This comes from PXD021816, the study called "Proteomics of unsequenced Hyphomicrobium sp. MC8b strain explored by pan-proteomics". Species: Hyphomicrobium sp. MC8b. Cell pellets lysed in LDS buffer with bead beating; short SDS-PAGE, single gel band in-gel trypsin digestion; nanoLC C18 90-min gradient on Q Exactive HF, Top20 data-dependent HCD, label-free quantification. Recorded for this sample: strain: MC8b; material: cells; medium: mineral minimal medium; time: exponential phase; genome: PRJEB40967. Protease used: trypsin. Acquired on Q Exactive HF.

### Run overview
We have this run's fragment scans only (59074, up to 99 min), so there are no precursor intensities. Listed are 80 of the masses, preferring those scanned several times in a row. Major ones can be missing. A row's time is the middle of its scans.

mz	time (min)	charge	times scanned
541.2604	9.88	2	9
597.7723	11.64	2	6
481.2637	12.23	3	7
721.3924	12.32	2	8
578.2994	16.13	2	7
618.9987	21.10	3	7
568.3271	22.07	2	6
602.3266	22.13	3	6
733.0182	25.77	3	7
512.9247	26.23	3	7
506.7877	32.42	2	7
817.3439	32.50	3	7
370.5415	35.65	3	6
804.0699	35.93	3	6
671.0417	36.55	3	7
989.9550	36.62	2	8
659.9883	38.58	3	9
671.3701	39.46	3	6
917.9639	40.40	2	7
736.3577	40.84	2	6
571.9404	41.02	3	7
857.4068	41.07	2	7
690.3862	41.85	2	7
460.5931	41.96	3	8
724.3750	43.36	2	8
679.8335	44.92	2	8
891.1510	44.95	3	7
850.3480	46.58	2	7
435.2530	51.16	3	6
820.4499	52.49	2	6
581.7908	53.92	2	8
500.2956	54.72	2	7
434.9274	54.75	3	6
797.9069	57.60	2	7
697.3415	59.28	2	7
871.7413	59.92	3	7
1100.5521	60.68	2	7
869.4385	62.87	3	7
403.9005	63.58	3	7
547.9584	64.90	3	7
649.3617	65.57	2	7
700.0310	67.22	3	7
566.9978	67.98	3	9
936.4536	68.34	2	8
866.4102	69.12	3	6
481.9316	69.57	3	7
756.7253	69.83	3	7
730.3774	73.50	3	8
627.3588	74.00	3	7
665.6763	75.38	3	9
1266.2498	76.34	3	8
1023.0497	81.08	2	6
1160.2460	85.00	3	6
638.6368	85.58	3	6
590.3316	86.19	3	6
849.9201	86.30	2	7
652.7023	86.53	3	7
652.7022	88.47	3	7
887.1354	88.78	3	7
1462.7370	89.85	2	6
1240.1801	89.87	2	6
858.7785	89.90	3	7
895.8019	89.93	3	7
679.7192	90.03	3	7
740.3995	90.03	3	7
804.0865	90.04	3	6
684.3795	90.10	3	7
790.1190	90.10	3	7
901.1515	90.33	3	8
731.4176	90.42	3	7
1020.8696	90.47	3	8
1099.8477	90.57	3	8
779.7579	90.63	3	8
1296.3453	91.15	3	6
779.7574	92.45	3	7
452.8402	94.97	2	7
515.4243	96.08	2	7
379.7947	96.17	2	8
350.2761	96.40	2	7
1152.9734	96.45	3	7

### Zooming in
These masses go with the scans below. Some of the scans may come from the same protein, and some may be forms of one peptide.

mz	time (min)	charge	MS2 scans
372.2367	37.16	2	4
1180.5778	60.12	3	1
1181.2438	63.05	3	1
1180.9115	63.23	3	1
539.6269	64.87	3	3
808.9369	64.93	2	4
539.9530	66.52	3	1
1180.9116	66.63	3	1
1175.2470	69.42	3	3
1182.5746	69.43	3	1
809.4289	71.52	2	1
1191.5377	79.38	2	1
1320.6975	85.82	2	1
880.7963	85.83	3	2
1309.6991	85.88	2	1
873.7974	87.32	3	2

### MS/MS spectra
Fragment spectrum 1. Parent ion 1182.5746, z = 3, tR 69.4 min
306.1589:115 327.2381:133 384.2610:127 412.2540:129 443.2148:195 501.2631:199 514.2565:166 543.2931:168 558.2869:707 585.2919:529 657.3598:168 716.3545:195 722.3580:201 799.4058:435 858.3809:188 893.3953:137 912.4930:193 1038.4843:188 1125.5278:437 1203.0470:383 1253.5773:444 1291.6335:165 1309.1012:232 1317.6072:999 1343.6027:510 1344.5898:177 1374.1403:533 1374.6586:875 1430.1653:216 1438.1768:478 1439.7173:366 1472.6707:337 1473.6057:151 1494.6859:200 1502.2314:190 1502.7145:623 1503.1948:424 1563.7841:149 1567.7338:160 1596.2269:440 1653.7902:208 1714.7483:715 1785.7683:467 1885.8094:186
Peptide: unassigned

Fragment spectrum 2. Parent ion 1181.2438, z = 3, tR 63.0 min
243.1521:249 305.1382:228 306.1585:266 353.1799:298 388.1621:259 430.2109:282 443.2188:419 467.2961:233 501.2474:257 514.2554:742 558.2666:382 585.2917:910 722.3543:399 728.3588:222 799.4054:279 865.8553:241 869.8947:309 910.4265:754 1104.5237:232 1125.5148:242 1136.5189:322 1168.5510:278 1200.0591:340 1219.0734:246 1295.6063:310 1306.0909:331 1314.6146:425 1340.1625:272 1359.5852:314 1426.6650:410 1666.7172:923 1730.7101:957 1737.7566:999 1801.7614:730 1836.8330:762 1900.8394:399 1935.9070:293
Peptide: AVALGMQQIQTGAASIVVAGGQESM[+15.9949]SQSTHAAHMR picked at isotope +2
Reliability: 90%
Other possibilities: none
Protein: a variant or close relative of Beta-ketothiolase (HYPDE_37618, N0BGD4, Hyphomicrobium denitrificans)
Peak identities: 1737.7566 = y17-64, 1730.7101 = y16, 585.2917 = y5, 1836.8330 = y18-64, 910.4265 = y8, 514.2554 = y4, 1801.7614 = y17, 1314.6146 = y26^2, 443.2188 = y3, 1426.6650 = y28-17^2, 1900.8394 = y18, 722.3543 = y6, 1200.0591 = y24^2, 1306.0909 = y26-17^2, 1359.5852 = y12, 1935.9070 = y19-64, 430.2109 = internal LGMQ, 799.4054 = b8, 306.1585 = y2, 388.1621 = internal MQQ, 501.2474 = internal MQQI, 1125.5148 = y10, 865.8553 = y16^2

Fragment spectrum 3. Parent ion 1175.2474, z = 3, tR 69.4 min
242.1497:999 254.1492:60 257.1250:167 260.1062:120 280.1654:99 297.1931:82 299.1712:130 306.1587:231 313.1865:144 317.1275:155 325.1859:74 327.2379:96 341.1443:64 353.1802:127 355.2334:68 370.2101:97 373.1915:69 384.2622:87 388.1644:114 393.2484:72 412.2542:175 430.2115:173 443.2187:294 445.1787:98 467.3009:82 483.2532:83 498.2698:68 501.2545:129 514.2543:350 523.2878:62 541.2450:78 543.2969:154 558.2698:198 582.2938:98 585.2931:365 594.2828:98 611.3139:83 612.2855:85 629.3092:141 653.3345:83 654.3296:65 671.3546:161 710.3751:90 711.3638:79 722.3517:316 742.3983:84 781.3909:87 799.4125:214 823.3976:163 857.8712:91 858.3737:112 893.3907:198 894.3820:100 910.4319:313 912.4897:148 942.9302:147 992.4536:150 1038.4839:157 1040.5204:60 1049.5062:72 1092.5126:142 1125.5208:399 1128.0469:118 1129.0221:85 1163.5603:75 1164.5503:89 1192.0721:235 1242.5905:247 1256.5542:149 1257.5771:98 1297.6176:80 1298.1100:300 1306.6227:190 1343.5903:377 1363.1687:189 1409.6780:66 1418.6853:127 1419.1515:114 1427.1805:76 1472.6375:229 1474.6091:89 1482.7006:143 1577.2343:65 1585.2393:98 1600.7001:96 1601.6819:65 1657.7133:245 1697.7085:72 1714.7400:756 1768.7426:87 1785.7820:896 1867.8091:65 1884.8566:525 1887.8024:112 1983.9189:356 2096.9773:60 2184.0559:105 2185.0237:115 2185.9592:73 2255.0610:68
Peptide: AVALGMQQIQTGAASIVVAGGQESMSQSTHAAHMR
Reliability: 99%
Other possibilities: none
Protein: a variant or close relative of Beta-ketothiolase (HYPDE_37618, N0BGD4, Hyphomicrobium denitrificans)
Peak identities: 242.1497 = b3, 1785.7820 = y17, 1714.7400 = y16, 1884.8566 = y18, 1125.5208 = y10, 1343.5903 = y12, 585.2931 = y5, 1983.9189 = y19, 514.2543 = y4, 722.3517 = y6, 910.4319 = y8, 1298.1100 = y26-17^2, 443.2187 = y3, 1242.5905 = y25^2, 1657.7133 = y15, 1192.0721 = y24^2, 306.1587 = y2, 1472.6375 = y13, 799.4125 = b8, 893.3907 = y17^2, 1306.6227 = y26^2, 1363.1687 = y27^2, 412.2542 = b5, 430.2115 = internal LGMQ, 257.1250 = internal QQ, 823.3976 = y7, 671.3546 = b7, 1038.4839 = y9, 317.1275 = internal GMQ, 543.2969 = b6, 992.4536 = y19^2, 1256.5542 = y11, 912.4897 = b9, 942.9302 = y18^2, 1482.7006 = y29-17^2, 1092.5126 = y21^2, 1418.6853 = y28-17^2, 260.1062 = internal MQ, 1128.0469 = y22^2, 388.1644 = internal MQQ, 858.3737 = y16^2 isotope, 2184.0559 = y21, 1585.2393 = y31^2, 370.2101 = internal QQI, 327.2379 = a4, 1600.7001 = y14, 857.8712 = y16^2, 1768.7426 = y17-17, 384.2622 = a5, 781.3909 = b8-18, 653.3345 = b7-18, 1297.6176 = y26-18^2, 1427.1805 = y28^2, 1163.5603 = y23^2, 1697.7085 = y16-17, 373.1915 = internal ALGM, 355.2334 = b4, 2255.0610 = y22, 498.2698 = internal QQIQ, 654.3296 = b7-17, 1867.8091 = y18-17, 2096.9773 = y20

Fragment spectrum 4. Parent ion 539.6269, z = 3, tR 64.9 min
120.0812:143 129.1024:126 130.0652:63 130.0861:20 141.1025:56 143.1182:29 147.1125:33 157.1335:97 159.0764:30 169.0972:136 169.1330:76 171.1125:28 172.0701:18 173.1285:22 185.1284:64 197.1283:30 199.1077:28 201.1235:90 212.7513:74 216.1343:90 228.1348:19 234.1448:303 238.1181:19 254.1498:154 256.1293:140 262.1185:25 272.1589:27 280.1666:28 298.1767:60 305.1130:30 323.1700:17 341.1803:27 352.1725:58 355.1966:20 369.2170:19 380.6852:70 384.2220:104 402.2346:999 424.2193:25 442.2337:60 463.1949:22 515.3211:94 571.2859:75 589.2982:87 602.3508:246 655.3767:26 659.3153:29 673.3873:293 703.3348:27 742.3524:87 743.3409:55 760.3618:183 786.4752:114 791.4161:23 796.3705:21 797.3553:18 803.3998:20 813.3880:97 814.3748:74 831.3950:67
Peptide: TPVGSFNGALASLPASK
Reliability: 98%
Other possibilities: none
Protein: Beta-ketothiolase (HYPDE_37618, N0BGD4, Hyphomicrobium denitrificans)
Peak identities: 402.2346 = y4, 234.1448 = y2, 673.3873 = y7, 602.3508 = y6, 760.3618 = b8, 254.1498 = internal PVG, 120.0812 = imm F, 256.1293 = internal PAS, 169.0972 = internal PA, 129.1024 = y1-18, 786.4752 = y8, 384.2220 = y4-18, 813.3880 = b9-18, 157.1335 = internal AL-28, 515.3211 = y5, 201.1235 = internal SL, 216.1343 = y2-18, 742.3524 = b8-18, 589.2982 = b6, 169.1330 = internal PV-28, 571.2859 = b6-18, 814.3748 = b9-17, 831.3950 = b9, 185.1284 = internal AL, 442.2337 = b5, 298.1767 = b3, 141.1025 = internal PA-28, 743.3409 = b8-17, 147.1125 = y1, 197.1283 = internal PV, 159.0764 = internal AS, 280.1666 = b3-18, 171.1125 = a2, 199.1077 = b2, 341.1803 = internal PVGS, 272.1589 = internal LAS, 703.3348 = b7, 655.3767 = y7-18, 424.2193 = b5-18, 262.1185 = internal FN, 173.1285 = internal SL-28, 803.3998 = a9, 130.0861 = y1-17, 355.1966 = b4, 238.1181 = internal PAS-18, 172.0701 = internal NG

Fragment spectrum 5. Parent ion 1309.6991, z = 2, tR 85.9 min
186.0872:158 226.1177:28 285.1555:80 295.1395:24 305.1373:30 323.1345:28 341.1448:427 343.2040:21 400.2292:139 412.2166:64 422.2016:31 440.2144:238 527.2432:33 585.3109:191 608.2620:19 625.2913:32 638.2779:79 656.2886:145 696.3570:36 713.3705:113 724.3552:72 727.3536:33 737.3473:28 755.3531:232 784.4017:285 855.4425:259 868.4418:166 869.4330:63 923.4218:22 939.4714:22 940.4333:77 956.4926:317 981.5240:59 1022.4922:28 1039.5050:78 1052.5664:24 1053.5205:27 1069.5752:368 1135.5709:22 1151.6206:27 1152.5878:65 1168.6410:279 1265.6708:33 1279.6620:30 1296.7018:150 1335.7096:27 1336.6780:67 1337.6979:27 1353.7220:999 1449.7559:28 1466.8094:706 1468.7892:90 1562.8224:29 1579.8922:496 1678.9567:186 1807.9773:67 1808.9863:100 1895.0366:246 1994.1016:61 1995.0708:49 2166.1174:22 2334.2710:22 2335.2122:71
Peptide: ANVPAGDVSEVILGQVLTAAQGQGPAR
Reliability: 99%
Other possibilities: none
Protein: a variant or close relative of Beta-ketothiolase (HYPDE_37618, N0BGD4, Hyphomicrobium denitrificans)
Peak identities: 1353.7220 = y14, 1466.8094 = y15, 1579.8922 = y16, 341.1448 = internal PAGD, 1069.5752 = y11, 956.4926 = y10, 784.4017 = y8, 1168.6410 = y12, 855.4425 = y9, 1895.0366 = y19, 440.2144 = internal PAGDV, 585.3109 = y6, 1678.9567 = y17, 186.0872 = b2, 1296.7018 = y13, 400.2292 = y4, 713.3705 = y7, 285.1555 = b3, 1039.5050 = b11, 940.4333 = b10, 724.3552 = b8, 1152.5878 = b12, 1994.1016 = y20, 527.2432 = internal PAGDVS, 1265.6708 = b13, 625.2913 = b7, 1279.6620 = y13-17, 226.1177 = internal PAG, 1151.6206 = y12-17, 1335.7096 = y14-18, 1135.5709 = b12-17, 939.4714 = y10-17, 343.2040 = y3, 608.2620 = b7-17

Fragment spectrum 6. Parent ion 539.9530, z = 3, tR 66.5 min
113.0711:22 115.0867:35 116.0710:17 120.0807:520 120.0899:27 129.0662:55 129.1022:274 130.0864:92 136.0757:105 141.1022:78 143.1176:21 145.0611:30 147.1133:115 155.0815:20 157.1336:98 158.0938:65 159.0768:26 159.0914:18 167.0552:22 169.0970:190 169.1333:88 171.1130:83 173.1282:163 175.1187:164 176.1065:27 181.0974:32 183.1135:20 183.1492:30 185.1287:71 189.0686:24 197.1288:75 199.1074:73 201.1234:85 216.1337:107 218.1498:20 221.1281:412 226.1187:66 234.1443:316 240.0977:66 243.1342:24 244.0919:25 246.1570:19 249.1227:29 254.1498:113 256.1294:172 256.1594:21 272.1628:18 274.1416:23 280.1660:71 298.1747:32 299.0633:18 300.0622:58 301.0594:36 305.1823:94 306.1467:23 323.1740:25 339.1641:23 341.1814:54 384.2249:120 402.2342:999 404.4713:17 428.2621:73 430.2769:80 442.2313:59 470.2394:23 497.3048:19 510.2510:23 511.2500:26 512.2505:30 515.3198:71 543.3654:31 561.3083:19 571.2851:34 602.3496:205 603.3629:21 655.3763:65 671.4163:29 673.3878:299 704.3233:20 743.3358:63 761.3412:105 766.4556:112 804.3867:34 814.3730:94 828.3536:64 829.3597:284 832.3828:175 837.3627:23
Relative to scan 4, this peptide measures about 0.98 Da heavier. Recurring here: that scan's b3, b5, y1, y2, y4, y5, y6 and y7. Shifted by that mass: scan 4's b7 to 704.3233, b8 to 761.3412, b9 to 832.3828.
Peptide: TPVGSFN[+0.9840]GALASLPASK
Reliability: 98%
Other possibilities: none
Protein: Beta-ketothiolase (HYPDE_37618, N0BGD4, Hyphomicrobium denitrificans)
Peak identities: 402.2342 = y4, 120.0807 = imm F, 234.1443 = y2, 673.3878 = y7, 129.1022 = y1-18, 602.3496 = y6, 169.0970 = internal PA, 832.3828 = b9, 256.1294 = internal PAS, 173.1282 = internal SL-28, 384.2249 = y4-18, 147.1133 = y1, 254.1498 = internal PVG, 216.1337 = y2-18, 761.3412 = b8, 157.1336 = internal AL-28, 305.1823 = y3, 814.3730 = b9-18, 130.0864 = y1-17, 169.1333 = internal PV-28, 201.1234 = internal SL, 171.1130 = a2, 141.1022 = internal PA-28, 197.1288 = internal PV, 199.1074 = b2, 185.1287 = internal AL, 280.1660 = b3-18, 515.3198 = y5, 655.3763 = y7-18, 743.3358 = b8-18, 442.2313 = b5, 129.0662 = internal GA, 341.1814 = internal PVGS, 571.2851 = b6-18, 804.3867 = a9, 298.1747 = b3, 181.0974 = b2-18, 145.0611 = internal GS, 159.0768 = internal AS, 244.0919 = internal N[+0.9840]GA, 183.1135 = internal SL-18, 704.3233 = b7, 497.3048 = y5-18

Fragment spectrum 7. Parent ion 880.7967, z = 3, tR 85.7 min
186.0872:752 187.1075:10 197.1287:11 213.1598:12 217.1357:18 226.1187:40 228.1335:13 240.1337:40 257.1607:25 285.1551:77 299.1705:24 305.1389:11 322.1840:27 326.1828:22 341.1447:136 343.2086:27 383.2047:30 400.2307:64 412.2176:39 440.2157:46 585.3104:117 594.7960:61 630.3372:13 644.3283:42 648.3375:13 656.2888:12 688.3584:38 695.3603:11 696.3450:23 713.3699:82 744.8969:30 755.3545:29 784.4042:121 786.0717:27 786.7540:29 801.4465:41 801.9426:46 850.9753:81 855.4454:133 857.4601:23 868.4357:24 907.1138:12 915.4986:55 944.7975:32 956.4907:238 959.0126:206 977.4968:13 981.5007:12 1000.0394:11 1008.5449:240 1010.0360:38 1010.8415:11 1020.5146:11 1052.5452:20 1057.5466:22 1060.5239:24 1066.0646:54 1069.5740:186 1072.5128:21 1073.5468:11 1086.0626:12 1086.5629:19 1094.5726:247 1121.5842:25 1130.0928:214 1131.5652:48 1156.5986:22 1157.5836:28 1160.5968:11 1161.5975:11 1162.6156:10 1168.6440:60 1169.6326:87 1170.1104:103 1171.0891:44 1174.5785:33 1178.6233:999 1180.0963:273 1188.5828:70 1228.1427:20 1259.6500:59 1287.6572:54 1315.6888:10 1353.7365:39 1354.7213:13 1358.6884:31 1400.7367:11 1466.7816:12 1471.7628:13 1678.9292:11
Peptide: not identified

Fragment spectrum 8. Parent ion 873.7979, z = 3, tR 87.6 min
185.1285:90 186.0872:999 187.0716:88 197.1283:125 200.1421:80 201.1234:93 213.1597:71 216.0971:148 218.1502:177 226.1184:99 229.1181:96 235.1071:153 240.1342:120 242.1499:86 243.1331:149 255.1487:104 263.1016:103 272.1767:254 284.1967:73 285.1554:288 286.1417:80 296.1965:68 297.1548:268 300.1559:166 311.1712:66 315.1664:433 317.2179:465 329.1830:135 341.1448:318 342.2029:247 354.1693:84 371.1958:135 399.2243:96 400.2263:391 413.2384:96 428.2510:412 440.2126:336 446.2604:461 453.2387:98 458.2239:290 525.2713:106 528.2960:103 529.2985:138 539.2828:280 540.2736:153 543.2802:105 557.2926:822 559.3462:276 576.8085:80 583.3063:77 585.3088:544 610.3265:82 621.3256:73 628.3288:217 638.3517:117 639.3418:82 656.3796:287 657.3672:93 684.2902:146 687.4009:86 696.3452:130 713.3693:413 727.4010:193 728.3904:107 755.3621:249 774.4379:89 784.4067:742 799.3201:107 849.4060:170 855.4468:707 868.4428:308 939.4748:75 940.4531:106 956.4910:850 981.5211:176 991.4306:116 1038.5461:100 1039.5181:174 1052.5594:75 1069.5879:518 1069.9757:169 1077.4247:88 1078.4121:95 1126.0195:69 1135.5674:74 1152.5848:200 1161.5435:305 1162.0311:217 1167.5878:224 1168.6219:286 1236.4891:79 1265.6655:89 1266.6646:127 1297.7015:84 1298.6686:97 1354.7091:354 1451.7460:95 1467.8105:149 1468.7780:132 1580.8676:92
Compared with scan 5, the neutral mass is about 0.99 Da heavier. The peaks in common include scan 5's y4, y6, y7, y8, y9, y10, y11 and y12. Shifted by that mass: scan 5's y13 to 1297.7015, y14 to 1354.7091, y15 to 1467.8105, y16 to 1580.8676.
Peptide: ANVPAGDVSEVILGQ[+0.9840]VLTAAQGQGPAR
Reliability: 98%
Other possibilities: none
Protein: a variant or close relative of Beta-ketothiolase (HYPDE_37618, N0BGD4, Hyphomicrobium denitrificans)
Peak identities: 186.0872 = b2, 956.4910 = y10, 784.4067 = y8, 855.4468 = y9, 585.3088 = y6, 1069.5879 = y11, 713.3693 = y7, 400.2263 = y4, 1354.7091 = y14, 440.2126 = internal PAGDV, 341.1448 = internal PAGD, 285.1554 = b3, 1168.6219 = y12, 342.2029 = internal EVI, 1152.5848 = b12, 1039.5181 = b11, 300.1559 = internal LGQ[+0.9840], 1467.8105 = y15, 696.3452 = y7-17, 1266.6646 = b13 isotope, 940.4531 = b10, 528.2960 = y5, 226.1184 = internal PAG, 453.2387 = b5, 413.2384 = internal ILGQ[+0.9840], 399.2243 = internal LGQ[+0.9840]V, 1451.7460 = b15, 1580.8676 = y16, 1265.6655 = b13, 1297.7015 = y13, 286.1417 = internal GQ[+0.9840]V, 1052.5594 = y11-17, 939.4748 = y10-17, 1135.5674 = b12-17, 284.1967 = internal ILG, 311.1712 = internal NVP

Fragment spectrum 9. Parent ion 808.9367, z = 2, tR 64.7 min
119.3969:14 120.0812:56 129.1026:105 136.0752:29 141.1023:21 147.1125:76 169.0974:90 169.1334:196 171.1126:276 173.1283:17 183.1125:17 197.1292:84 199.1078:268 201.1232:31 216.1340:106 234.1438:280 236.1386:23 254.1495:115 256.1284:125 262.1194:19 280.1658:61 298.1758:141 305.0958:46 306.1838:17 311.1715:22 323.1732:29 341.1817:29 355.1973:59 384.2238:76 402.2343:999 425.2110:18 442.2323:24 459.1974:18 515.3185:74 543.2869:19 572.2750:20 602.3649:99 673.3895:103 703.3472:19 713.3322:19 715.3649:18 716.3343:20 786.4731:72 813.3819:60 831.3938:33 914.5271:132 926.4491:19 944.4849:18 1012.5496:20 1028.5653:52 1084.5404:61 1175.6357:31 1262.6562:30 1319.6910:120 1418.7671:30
The same neutral mass as scan 4, in a different charge state and at about the same time. The peaks in common include that scan's b7, b9, y1, y2, y4, y5, y7 and y8.
Peptide: TPVGSFNGALASLPASK
Reliability: 99%
Other possibilities: none
Protein: Beta-ketothiolase (HYPDE_37618, N0BGD4, Hyphomicrobium denitrificans)
Peak identities: 402.2343 = y4, 234.1438 = y2, 171.1126 = a2, 199.1078 = b2, 169.1334 = internal PV-28, 298.1758 = b3, 914.5271 = y10, 256.1284 = internal PAS, 1319.6910 = y14, 254.1495 = internal PVG, 216.1340 = y2-18, 129.1026 = y1-18, 673.3895 = y7, 169.0974 = internal PA, 197.1292 = internal PV, 147.1125 = y1, 384.2238 = y4-18, 515.3185 = y5, 786.4731 = y8, 1084.5404 = b12-18, 280.1658 = b3-18, 813.3819 = b9-18, 355.1973 = b4, 120.0812 = imm F, 1028.5653 = y11, 831.3938 = b9, 1175.6357 = y12, 201.1232 = internal SL, 1418.7671 = y15, 1262.6562 = y13, 341.1817 = internal PVGS, 442.2323 = b5, 141.1023 = internal PA-28, 703.3472 = b7, 262.1194 = internal FN, 944.4849 = b10, 183.1125 = internal SL-18, 173.1283 = internal SL-28

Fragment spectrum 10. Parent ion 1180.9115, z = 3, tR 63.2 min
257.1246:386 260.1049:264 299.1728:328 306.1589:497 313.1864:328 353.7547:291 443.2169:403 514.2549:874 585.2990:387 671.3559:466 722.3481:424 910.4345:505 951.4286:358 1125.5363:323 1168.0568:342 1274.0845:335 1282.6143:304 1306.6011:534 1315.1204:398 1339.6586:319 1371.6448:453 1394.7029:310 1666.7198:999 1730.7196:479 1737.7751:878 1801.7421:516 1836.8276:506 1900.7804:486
Peptide: AVALGMQQIQTGAASIVVAGGQESM[+15.9949]SQSTHAAHMR picked at isotope +1
Reliability: 35%
Other possibilities: AVALGMQQIQ[+0.9840]TGAASIVVAGGQESM[+15.9949]SQSTHAAHMR (30%); AVALGMQQIQTGAASIVVAGGQ[+0.9840]ESM[+15.9949]SQSTHAAHMR (15%); AVALGM[+15.9949]QQIQTGAASIVVAGGQESMSQSTHAAHMR picked at isotope +1 (5%)
Protein: a variant or close relative of Beta-ketothiolase (HYPDE_37618, N0BGD4, Hyphomicrobium denitrificans)
Peak identities, taking the likeliest candidate: 1737.7751 = y17-64, 514.2549 = y4, 1801.7421 = y17, 1836.8276 = y18-64, 910.4345 = y8, 306.1589 = y2, 1730.7196 = y16, 671.3559 = b7, 722.3481 = y6, 443.2169 = y3, 585.2990 = y5, 1125.5363 = y10

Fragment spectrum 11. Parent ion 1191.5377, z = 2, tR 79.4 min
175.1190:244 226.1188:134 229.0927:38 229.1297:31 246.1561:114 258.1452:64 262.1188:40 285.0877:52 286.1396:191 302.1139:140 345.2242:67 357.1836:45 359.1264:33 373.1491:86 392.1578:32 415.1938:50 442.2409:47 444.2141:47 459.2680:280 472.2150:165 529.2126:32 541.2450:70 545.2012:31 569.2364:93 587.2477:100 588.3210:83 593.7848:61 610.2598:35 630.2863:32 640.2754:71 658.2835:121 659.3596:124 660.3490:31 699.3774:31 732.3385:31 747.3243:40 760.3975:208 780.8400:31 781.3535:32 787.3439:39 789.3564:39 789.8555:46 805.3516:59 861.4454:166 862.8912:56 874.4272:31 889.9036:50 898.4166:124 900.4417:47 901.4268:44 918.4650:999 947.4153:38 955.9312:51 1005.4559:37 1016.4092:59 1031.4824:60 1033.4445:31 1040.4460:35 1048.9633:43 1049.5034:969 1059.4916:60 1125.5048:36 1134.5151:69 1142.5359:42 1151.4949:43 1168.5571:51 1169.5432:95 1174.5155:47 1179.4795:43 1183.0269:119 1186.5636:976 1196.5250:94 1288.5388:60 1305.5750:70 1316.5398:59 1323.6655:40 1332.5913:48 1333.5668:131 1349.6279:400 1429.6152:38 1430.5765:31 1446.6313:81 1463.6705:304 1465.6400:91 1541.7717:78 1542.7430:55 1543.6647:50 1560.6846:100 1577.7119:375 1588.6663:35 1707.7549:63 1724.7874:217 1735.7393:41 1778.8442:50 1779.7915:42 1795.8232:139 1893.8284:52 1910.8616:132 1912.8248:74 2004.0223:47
Peptide: DGLWDAFNNYHMGTTAENVAR
Reliability: 99%
Other possibilities: none
Protein: Beta-ketothiolase (HYPDE_37618, N0BGD4, Hyphomicrobium denitrificans)
Peak identities: 918.4650 = y9, 1186.5636 = y11, 1049.5034 = y10, 1349.6279 = y12, 1577.7119 = y14, 1463.6705 = y13, 459.2680 = y4, 175.1190 = y1, 1724.7874 = y15, 760.3975 = y7, 286.1396 = b3, 861.4454 = y8, 472.2150 = b4, 302.1139 = internal WD, 1795.8232 = y16, 1910.8616 = y17, 1333.5668 = b11, 898.4166 = y16^2, 658.2835 = b6, 1183.0269 = prec-17^2, 246.1561 = y2, 587.2477 = b5, 1560.6846 = y14-17, 1169.5432 = y11-17, 569.2364 = b5-18, 373.1491 = internal WDA, 1446.6313 = y13-17, 640.2754 = b6-18, 345.2242 = y3, 258.1452 = a3, 1707.7549 = y15-17, 593.7848 = y11^2, 1031.4824 = y10-18, 805.3516 = b7, 1316.5398 = b11-17, 1016.4092 = b9-17, 862.8912 = y15^2, 1893.8284 = y17-17, 1168.5571 = y11-18, 955.9312 = y17^2, 889.9036 = y16-17^2, 1332.5913 = y12-17, 442.2409 = y4-17, 900.4417 = y9-18, 789.8555 = y14^2 isotope, 901.4268 = y9-17, 1179.4795 = b10-17, 1048.9633 = y18^2, 262.1188 = internal FN, 789.3564 = y14^2, 787.3439 = b7-18, 229.0927 = internal NN, 947.4153 = y17-17^2, 1125.5048 = y20-17^2, 1040.4460 = y18-17^2, 529.2126 = internal NNYH, 392.1578 = internal NNY, 630.2863 = a6, 229.1297 = y2-17, 1033.4445 = b9, 732.3385 = y13^2, 780.8400 = y14-17^2

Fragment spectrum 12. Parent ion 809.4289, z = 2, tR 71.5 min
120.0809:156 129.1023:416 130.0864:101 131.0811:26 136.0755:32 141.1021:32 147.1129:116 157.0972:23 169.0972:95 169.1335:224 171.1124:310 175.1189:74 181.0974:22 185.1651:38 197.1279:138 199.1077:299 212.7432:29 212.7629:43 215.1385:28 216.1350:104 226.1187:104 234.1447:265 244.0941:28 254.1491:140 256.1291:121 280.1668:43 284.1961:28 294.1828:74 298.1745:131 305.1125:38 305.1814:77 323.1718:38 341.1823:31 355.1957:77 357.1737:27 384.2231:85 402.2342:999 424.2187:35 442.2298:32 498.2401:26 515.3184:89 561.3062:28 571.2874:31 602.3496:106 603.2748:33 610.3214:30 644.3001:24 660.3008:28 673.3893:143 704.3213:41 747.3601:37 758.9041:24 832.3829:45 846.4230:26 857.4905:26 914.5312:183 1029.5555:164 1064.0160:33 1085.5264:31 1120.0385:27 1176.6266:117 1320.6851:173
Same neutral mass as scan 6, in a different charge state, but 5 min later. Recurring here: that scan's b9, y1, y2, y3, y4, y5, y6 and y7.
Peptide: TPVGSFN[+0.9840]GALASLPASK
Reliability: 99%
Other possibilities: none
Protein: Beta-ketothiolase (HYPDE_37618, N0BGD4, Hyphomicrobium denitrificans)
Peak identities: 402.2342 = y4, 129.1023 = y1-18, 171.1124 = a2, 199.1077 = b2, 234.1447 = y2, 169.1335 = internal PV-28, 914.5312 = y10, 1320.6851 = y14, 1029.5555 = y11, 120.0809 = imm F, 673.3893 = y7, 254.1491 = internal PVG, 197.1279 = internal PV, 298.1745 = b3, 256.1291 = internal PAS, 1176.6266 = y12, 147.1129 = y1, 602.3496 = y6, 216.1350 = y2-18, 130.0864 = y1-17, 169.0972 = internal PA, 515.3184 = y5, 384.2231 = y4-18, 355.1957 = b4, 305.1814 = y3, 832.3829 = b9, 280.1668 = b3-18, 704.3213 = b7, 424.2187 = b5-18, 603.2748 = internal PVGSFN[+0.9840], 141.1021 = internal PA-28, 442.2298 = b5, 341.1823 = internal PVGS, 1085.5264 = b12-18, 571.2874 = b6-18, 244.0941 = internal N[+0.9840]GA, 357.1737 = internal N[+0.9840]GAL, 758.9041 = y16^2, 157.0972 = internal VG, 181.0974 = b2-18

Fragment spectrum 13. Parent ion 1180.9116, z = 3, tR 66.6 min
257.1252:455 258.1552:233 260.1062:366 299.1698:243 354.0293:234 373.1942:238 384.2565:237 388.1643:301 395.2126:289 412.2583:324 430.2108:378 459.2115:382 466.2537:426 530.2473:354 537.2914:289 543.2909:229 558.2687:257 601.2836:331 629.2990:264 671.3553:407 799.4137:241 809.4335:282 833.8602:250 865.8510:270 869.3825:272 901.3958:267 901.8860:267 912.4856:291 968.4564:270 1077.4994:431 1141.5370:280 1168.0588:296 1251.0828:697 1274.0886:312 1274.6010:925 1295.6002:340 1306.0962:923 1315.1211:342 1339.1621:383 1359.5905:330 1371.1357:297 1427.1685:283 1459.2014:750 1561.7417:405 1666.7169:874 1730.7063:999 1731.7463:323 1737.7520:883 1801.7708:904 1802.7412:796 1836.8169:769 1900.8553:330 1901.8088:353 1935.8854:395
Peptide: AVALGMQQIQTGAASIVVAGGQESMSQSTHAAHM[+15.9949]R picked at isotope +1
Reliability: 65%
Other possibilities: AVALGMQQIQTGAASIVVAGGQESMSQSTHAAH[+15.9949]MR picked at isotope +1 (15%); AVALGMQQIQTGAASIVVAGGQ[+0.9840]ESMSQSTHAAHM[+15.9949]R (5%)
Protein: a variant or close relative of Beta-ketothiolase (HYPDE_37618, N0BGD4, Hyphomicrobium denitrificans)
Peak identities, taking the likeliest candidate: 1730.7063 = y16, 1306.0962 = y26-17^2, 1801.7708 = y17, 466.2537 = y4-64, 671.3553 = b7, 1339.1621 = y27-64^2, 459.2115 = y3, 430.2108 = internal LGMQ, 530.2473 = y4, 601.2836 = y5, 1900.8553 = y18, 1359.5905 = y12, 412.2583 = b5, 388.1643 = internal MQQ, 1371.1357 = y27^2, 912.4856 = b9, 395.2126 = y3-64, 537.2914 = y5-64, 1141.5370 = y10, 901.3958 = y17^2, 799.4137 = b8, 258.1552 = y2-64, 543.2909 = b6

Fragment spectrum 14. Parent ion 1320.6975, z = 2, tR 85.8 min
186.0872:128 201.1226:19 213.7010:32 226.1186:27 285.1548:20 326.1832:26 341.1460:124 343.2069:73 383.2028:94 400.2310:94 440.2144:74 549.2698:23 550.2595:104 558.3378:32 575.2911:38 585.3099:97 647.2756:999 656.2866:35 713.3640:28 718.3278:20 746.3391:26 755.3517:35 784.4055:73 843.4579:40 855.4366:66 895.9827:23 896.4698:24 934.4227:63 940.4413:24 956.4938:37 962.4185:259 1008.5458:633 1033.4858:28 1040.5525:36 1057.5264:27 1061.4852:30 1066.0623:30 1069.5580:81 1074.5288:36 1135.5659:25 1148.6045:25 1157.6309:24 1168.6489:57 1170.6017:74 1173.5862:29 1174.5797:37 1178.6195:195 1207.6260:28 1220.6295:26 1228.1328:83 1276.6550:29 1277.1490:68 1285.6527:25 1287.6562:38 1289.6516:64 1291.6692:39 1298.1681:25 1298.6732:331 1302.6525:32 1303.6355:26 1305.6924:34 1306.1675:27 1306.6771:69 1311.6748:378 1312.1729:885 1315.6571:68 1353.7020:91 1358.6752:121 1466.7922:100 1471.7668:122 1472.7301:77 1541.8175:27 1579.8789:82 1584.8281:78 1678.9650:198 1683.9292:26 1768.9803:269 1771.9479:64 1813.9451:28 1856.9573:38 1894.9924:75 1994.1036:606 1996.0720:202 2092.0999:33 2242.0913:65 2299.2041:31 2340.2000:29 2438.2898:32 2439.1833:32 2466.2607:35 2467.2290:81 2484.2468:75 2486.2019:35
Against scan 5, the neutral mass is about 22.00 Da heavier. Recurring here: that scan's y10, y11, y12, y14, y15, y16, y17 and y20. Moved by the same mass: that scan's b7 to 647.2756, b8 to 746.3391, b10 to 962.4185, b11 to 1061.4852, b12 to 1174.5797.
Peptide: ANVPAGDVSEVILGQVLTAAQGQGPAR and a sodium ion in place of a proton (+21.982 Da), position not fixed by the fragments
Reliability: 90%
Other possibilities: none
Protein: a variant or close relative of Beta-ketothiolase (HYPDE_37618, N0BGD4, Hyphomicrobium denitrificans)
Peak identities: 647.2756 = b7, 1312.1729 = prec-17^2, 1994.1036 = y20, 1311.6748 = prec-18^2, 962.4185 = b10, 1678.9650 = y17, 1178.6195 = y24^2, 186.0872 = b2, 1466.7922 = y15, 585.3099 = y6, 383.2028 = y4-17, 400.2310 = y4, 1353.7020 = y14, 1228.1328 = y25^2, 1579.8789 = y16, 1069.5580 = y11, 1472.7301 = b15, 343.2069 = y3, 784.4055 = y8, 1277.1490 = y26-17^2 isotope, 855.4366 = y9, 934.4227 = a10, 1168.6489 = y12, 1287.6562 = b13, 1856.9573 = b19, 956.4938 = y10, 1174.5797 = b12, 2466.2607 = b26, 2438.2898 = y25-17, 1061.4852 = b11, 1066.0623 = y21^2, 1276.6550 = y26-17^2, 713.3640 = y7, 1033.4858 = a11, 1057.5264 = y21-17^2, 226.1186 = internal PAG, 326.1832 = y3-17, 746.3391 = b8, 895.9827 = y18-17^2, 285.1548 = b3

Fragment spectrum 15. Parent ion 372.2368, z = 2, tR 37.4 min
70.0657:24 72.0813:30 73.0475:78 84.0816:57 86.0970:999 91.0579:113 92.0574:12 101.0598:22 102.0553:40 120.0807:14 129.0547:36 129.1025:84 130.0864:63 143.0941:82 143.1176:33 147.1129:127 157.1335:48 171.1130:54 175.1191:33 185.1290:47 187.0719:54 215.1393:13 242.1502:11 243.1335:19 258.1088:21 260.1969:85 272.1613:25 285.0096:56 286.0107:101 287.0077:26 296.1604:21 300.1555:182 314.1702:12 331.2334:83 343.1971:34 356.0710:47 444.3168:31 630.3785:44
Peptide: LGEIAIK
Reliability: 99%
Other possibilities: none
Protein: Beta-ketothiolase (HYPDE_37618, N0BGD4, Hyphomicrobium denitrificans)
Peak identities: 86.0970 = imm L/I, 300.1555 = b3, 147.1129 = y1, 260.1969 = y2, 129.1025 = y1-18, 331.2334 = y3, 130.0864 = y1-17, 84.0816 = imm K-17, 171.1130 = b2, 187.0719 = internal GE, 157.1335 = internal IA-28, 185.1290 = internal IA, 630.3785 = y6, 102.0553 = imm E, 143.1176 = a2, 444.3168 = y4, 272.1613 = a3, 296.1604 = internal EIA-18, 243.1335 = internal EI, 215.1393 = internal EI-28, 314.1702 = internal EIA

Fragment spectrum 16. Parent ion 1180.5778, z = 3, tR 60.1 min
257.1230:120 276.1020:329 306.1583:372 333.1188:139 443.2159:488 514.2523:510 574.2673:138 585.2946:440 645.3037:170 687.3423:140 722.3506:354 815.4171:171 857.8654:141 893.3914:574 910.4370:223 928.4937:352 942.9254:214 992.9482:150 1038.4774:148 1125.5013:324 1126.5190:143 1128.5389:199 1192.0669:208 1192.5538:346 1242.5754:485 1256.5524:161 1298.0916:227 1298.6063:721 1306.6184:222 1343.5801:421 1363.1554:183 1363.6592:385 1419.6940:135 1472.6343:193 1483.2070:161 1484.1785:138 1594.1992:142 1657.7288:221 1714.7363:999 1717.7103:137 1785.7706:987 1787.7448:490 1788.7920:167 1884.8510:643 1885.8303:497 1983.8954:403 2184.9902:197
Relative to scan 3, this peptide measures about 15.99 Da heavier. Shared peaks include that scan's y17^2, y18, y18^2, y19, y24^2, y25^2, y26^2 and y27^2. Shifted by that mass: scan 3's b7 to 687.3423, b8 to 815.4171, b9 to 928.4937.
Peptide: AVALGM[+15.9949]QQIQTGAASIVVAGGQESMSQSTHAAHMR
Reliability: 99%
Other possibilities: none
Protein: a variant or close relative of Beta-ketothiolase (HYPDE_37618, N0BGD4, Hyphomicrobium denitrificans)
Peak identities: 1714.7363 = y16, 1785.7706 = y17, 1884.8510 = y18, 893.3914 = y17^2, 514.2523 = y4, 443.2159 = y3, 1242.5754 = y25^2, 585.2946 = y5, 1343.5801 = y12, 1983.8954 = y19, 1363.6592 = y27^2 isotope, 306.1583 = y2, 722.3506 = y6, 928.4937 = b9, 276.1020 = internal M[+15.9949]Q, 1125.5013 = y10, 1298.0916 = y26-17^2, 910.4370 = y8, 1306.6184 = y26^2, 1657.7288 = y15, 942.9254 = y18^2, 1192.0669 = y24^2, 1472.6343 = y13, 1363.1554 = y27^2, 815.4171 = b8, 1256.5524 = y11, 1038.4774 = y9, 857.8654 = y16^2, 687.3423 = b7, 257.1230 = internal QQ

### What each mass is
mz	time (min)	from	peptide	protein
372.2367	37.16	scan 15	LGEIAIK	Beta-ketothiolase (N0BGD4)
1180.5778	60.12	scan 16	AVALGM[+15.9949]QQIQTGAASIVVAGGQESMSQSTHAAHMR	a variant or close relative of Beta-ketothiolase (N0BGD4)
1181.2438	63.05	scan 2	AVALGMQQIQTGAASIVVAGGQESM[+15.9949]SQSTHAAHMR picked at isotope +2	a variant or close relative of Beta-ketothiolase (N0BGD4)
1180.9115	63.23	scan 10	AVALGMQQIQTGAASIVVAGGQESM[+15.9949]SQSTHAAHMR picked at isotope +1 (modification uncertain)	a variant or close relative of Beta-ketothiolase (N0BGD4)
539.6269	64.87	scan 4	TPVGSFNGALASLPASK	Beta-ketothiolase (N0BGD4)
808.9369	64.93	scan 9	TPVGSFNGALASLPASK	Beta-ketothiolase (N0BGD4)
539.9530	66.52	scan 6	TPVGSFN[+0.9840]GALASLPASK	Beta-ketothiolase (N0BGD4)
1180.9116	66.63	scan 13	AVALGMQQIQTGAASIVVAGGQESMSQSTHAAHM[+15.9949]R picked at isotope +1 (modification uncertain)	a variant or close relative of Beta-ketothiolase (N0BGD4)
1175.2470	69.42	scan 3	AVALGMQQIQTGAASIVVAGGQESMSQSTHAAHMR	a variant or close relative of Beta-ketothiolase (N0BGD4)
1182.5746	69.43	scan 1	unassigned	-
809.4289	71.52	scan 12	TPVGSFN[+0.9840]GALASLPASK	Beta-ketothiolase (N0BGD4)
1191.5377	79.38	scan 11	DGLWDAFNNYHMGTTAENVAR	Beta-ketothiolase (N0BGD4)
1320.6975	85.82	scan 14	ANVPAGDVSEVILGQVLTAAQGQGPAR plus a sodium ion in place of a proton (+21.982 Da), site not determined	a variant or close relative of Beta-ketothiolase (N0BGD4)
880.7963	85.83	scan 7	unassigned	-
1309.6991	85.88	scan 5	ANVPAGDVSEVILGQVLTAAQGQGPAR	a variant or close relative of Beta-ketothiolase (N0BGD4)
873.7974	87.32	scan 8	ANVPAGDVSEVILGQ[+0.9840]VLTAAQGQGPAR	a variant or close relative of Beta-ketothiolase (N0BGD4)

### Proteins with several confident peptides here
- Scans 2, 3, 4, 5, 6, 8, 9, 10, 11, 12, 13, 14, 15 and 16: 5 peptides of Beta-ketothiolase (HYPDE_37618, N0BGD4, Hyphomicrobium denitrificans) or of its close relatives.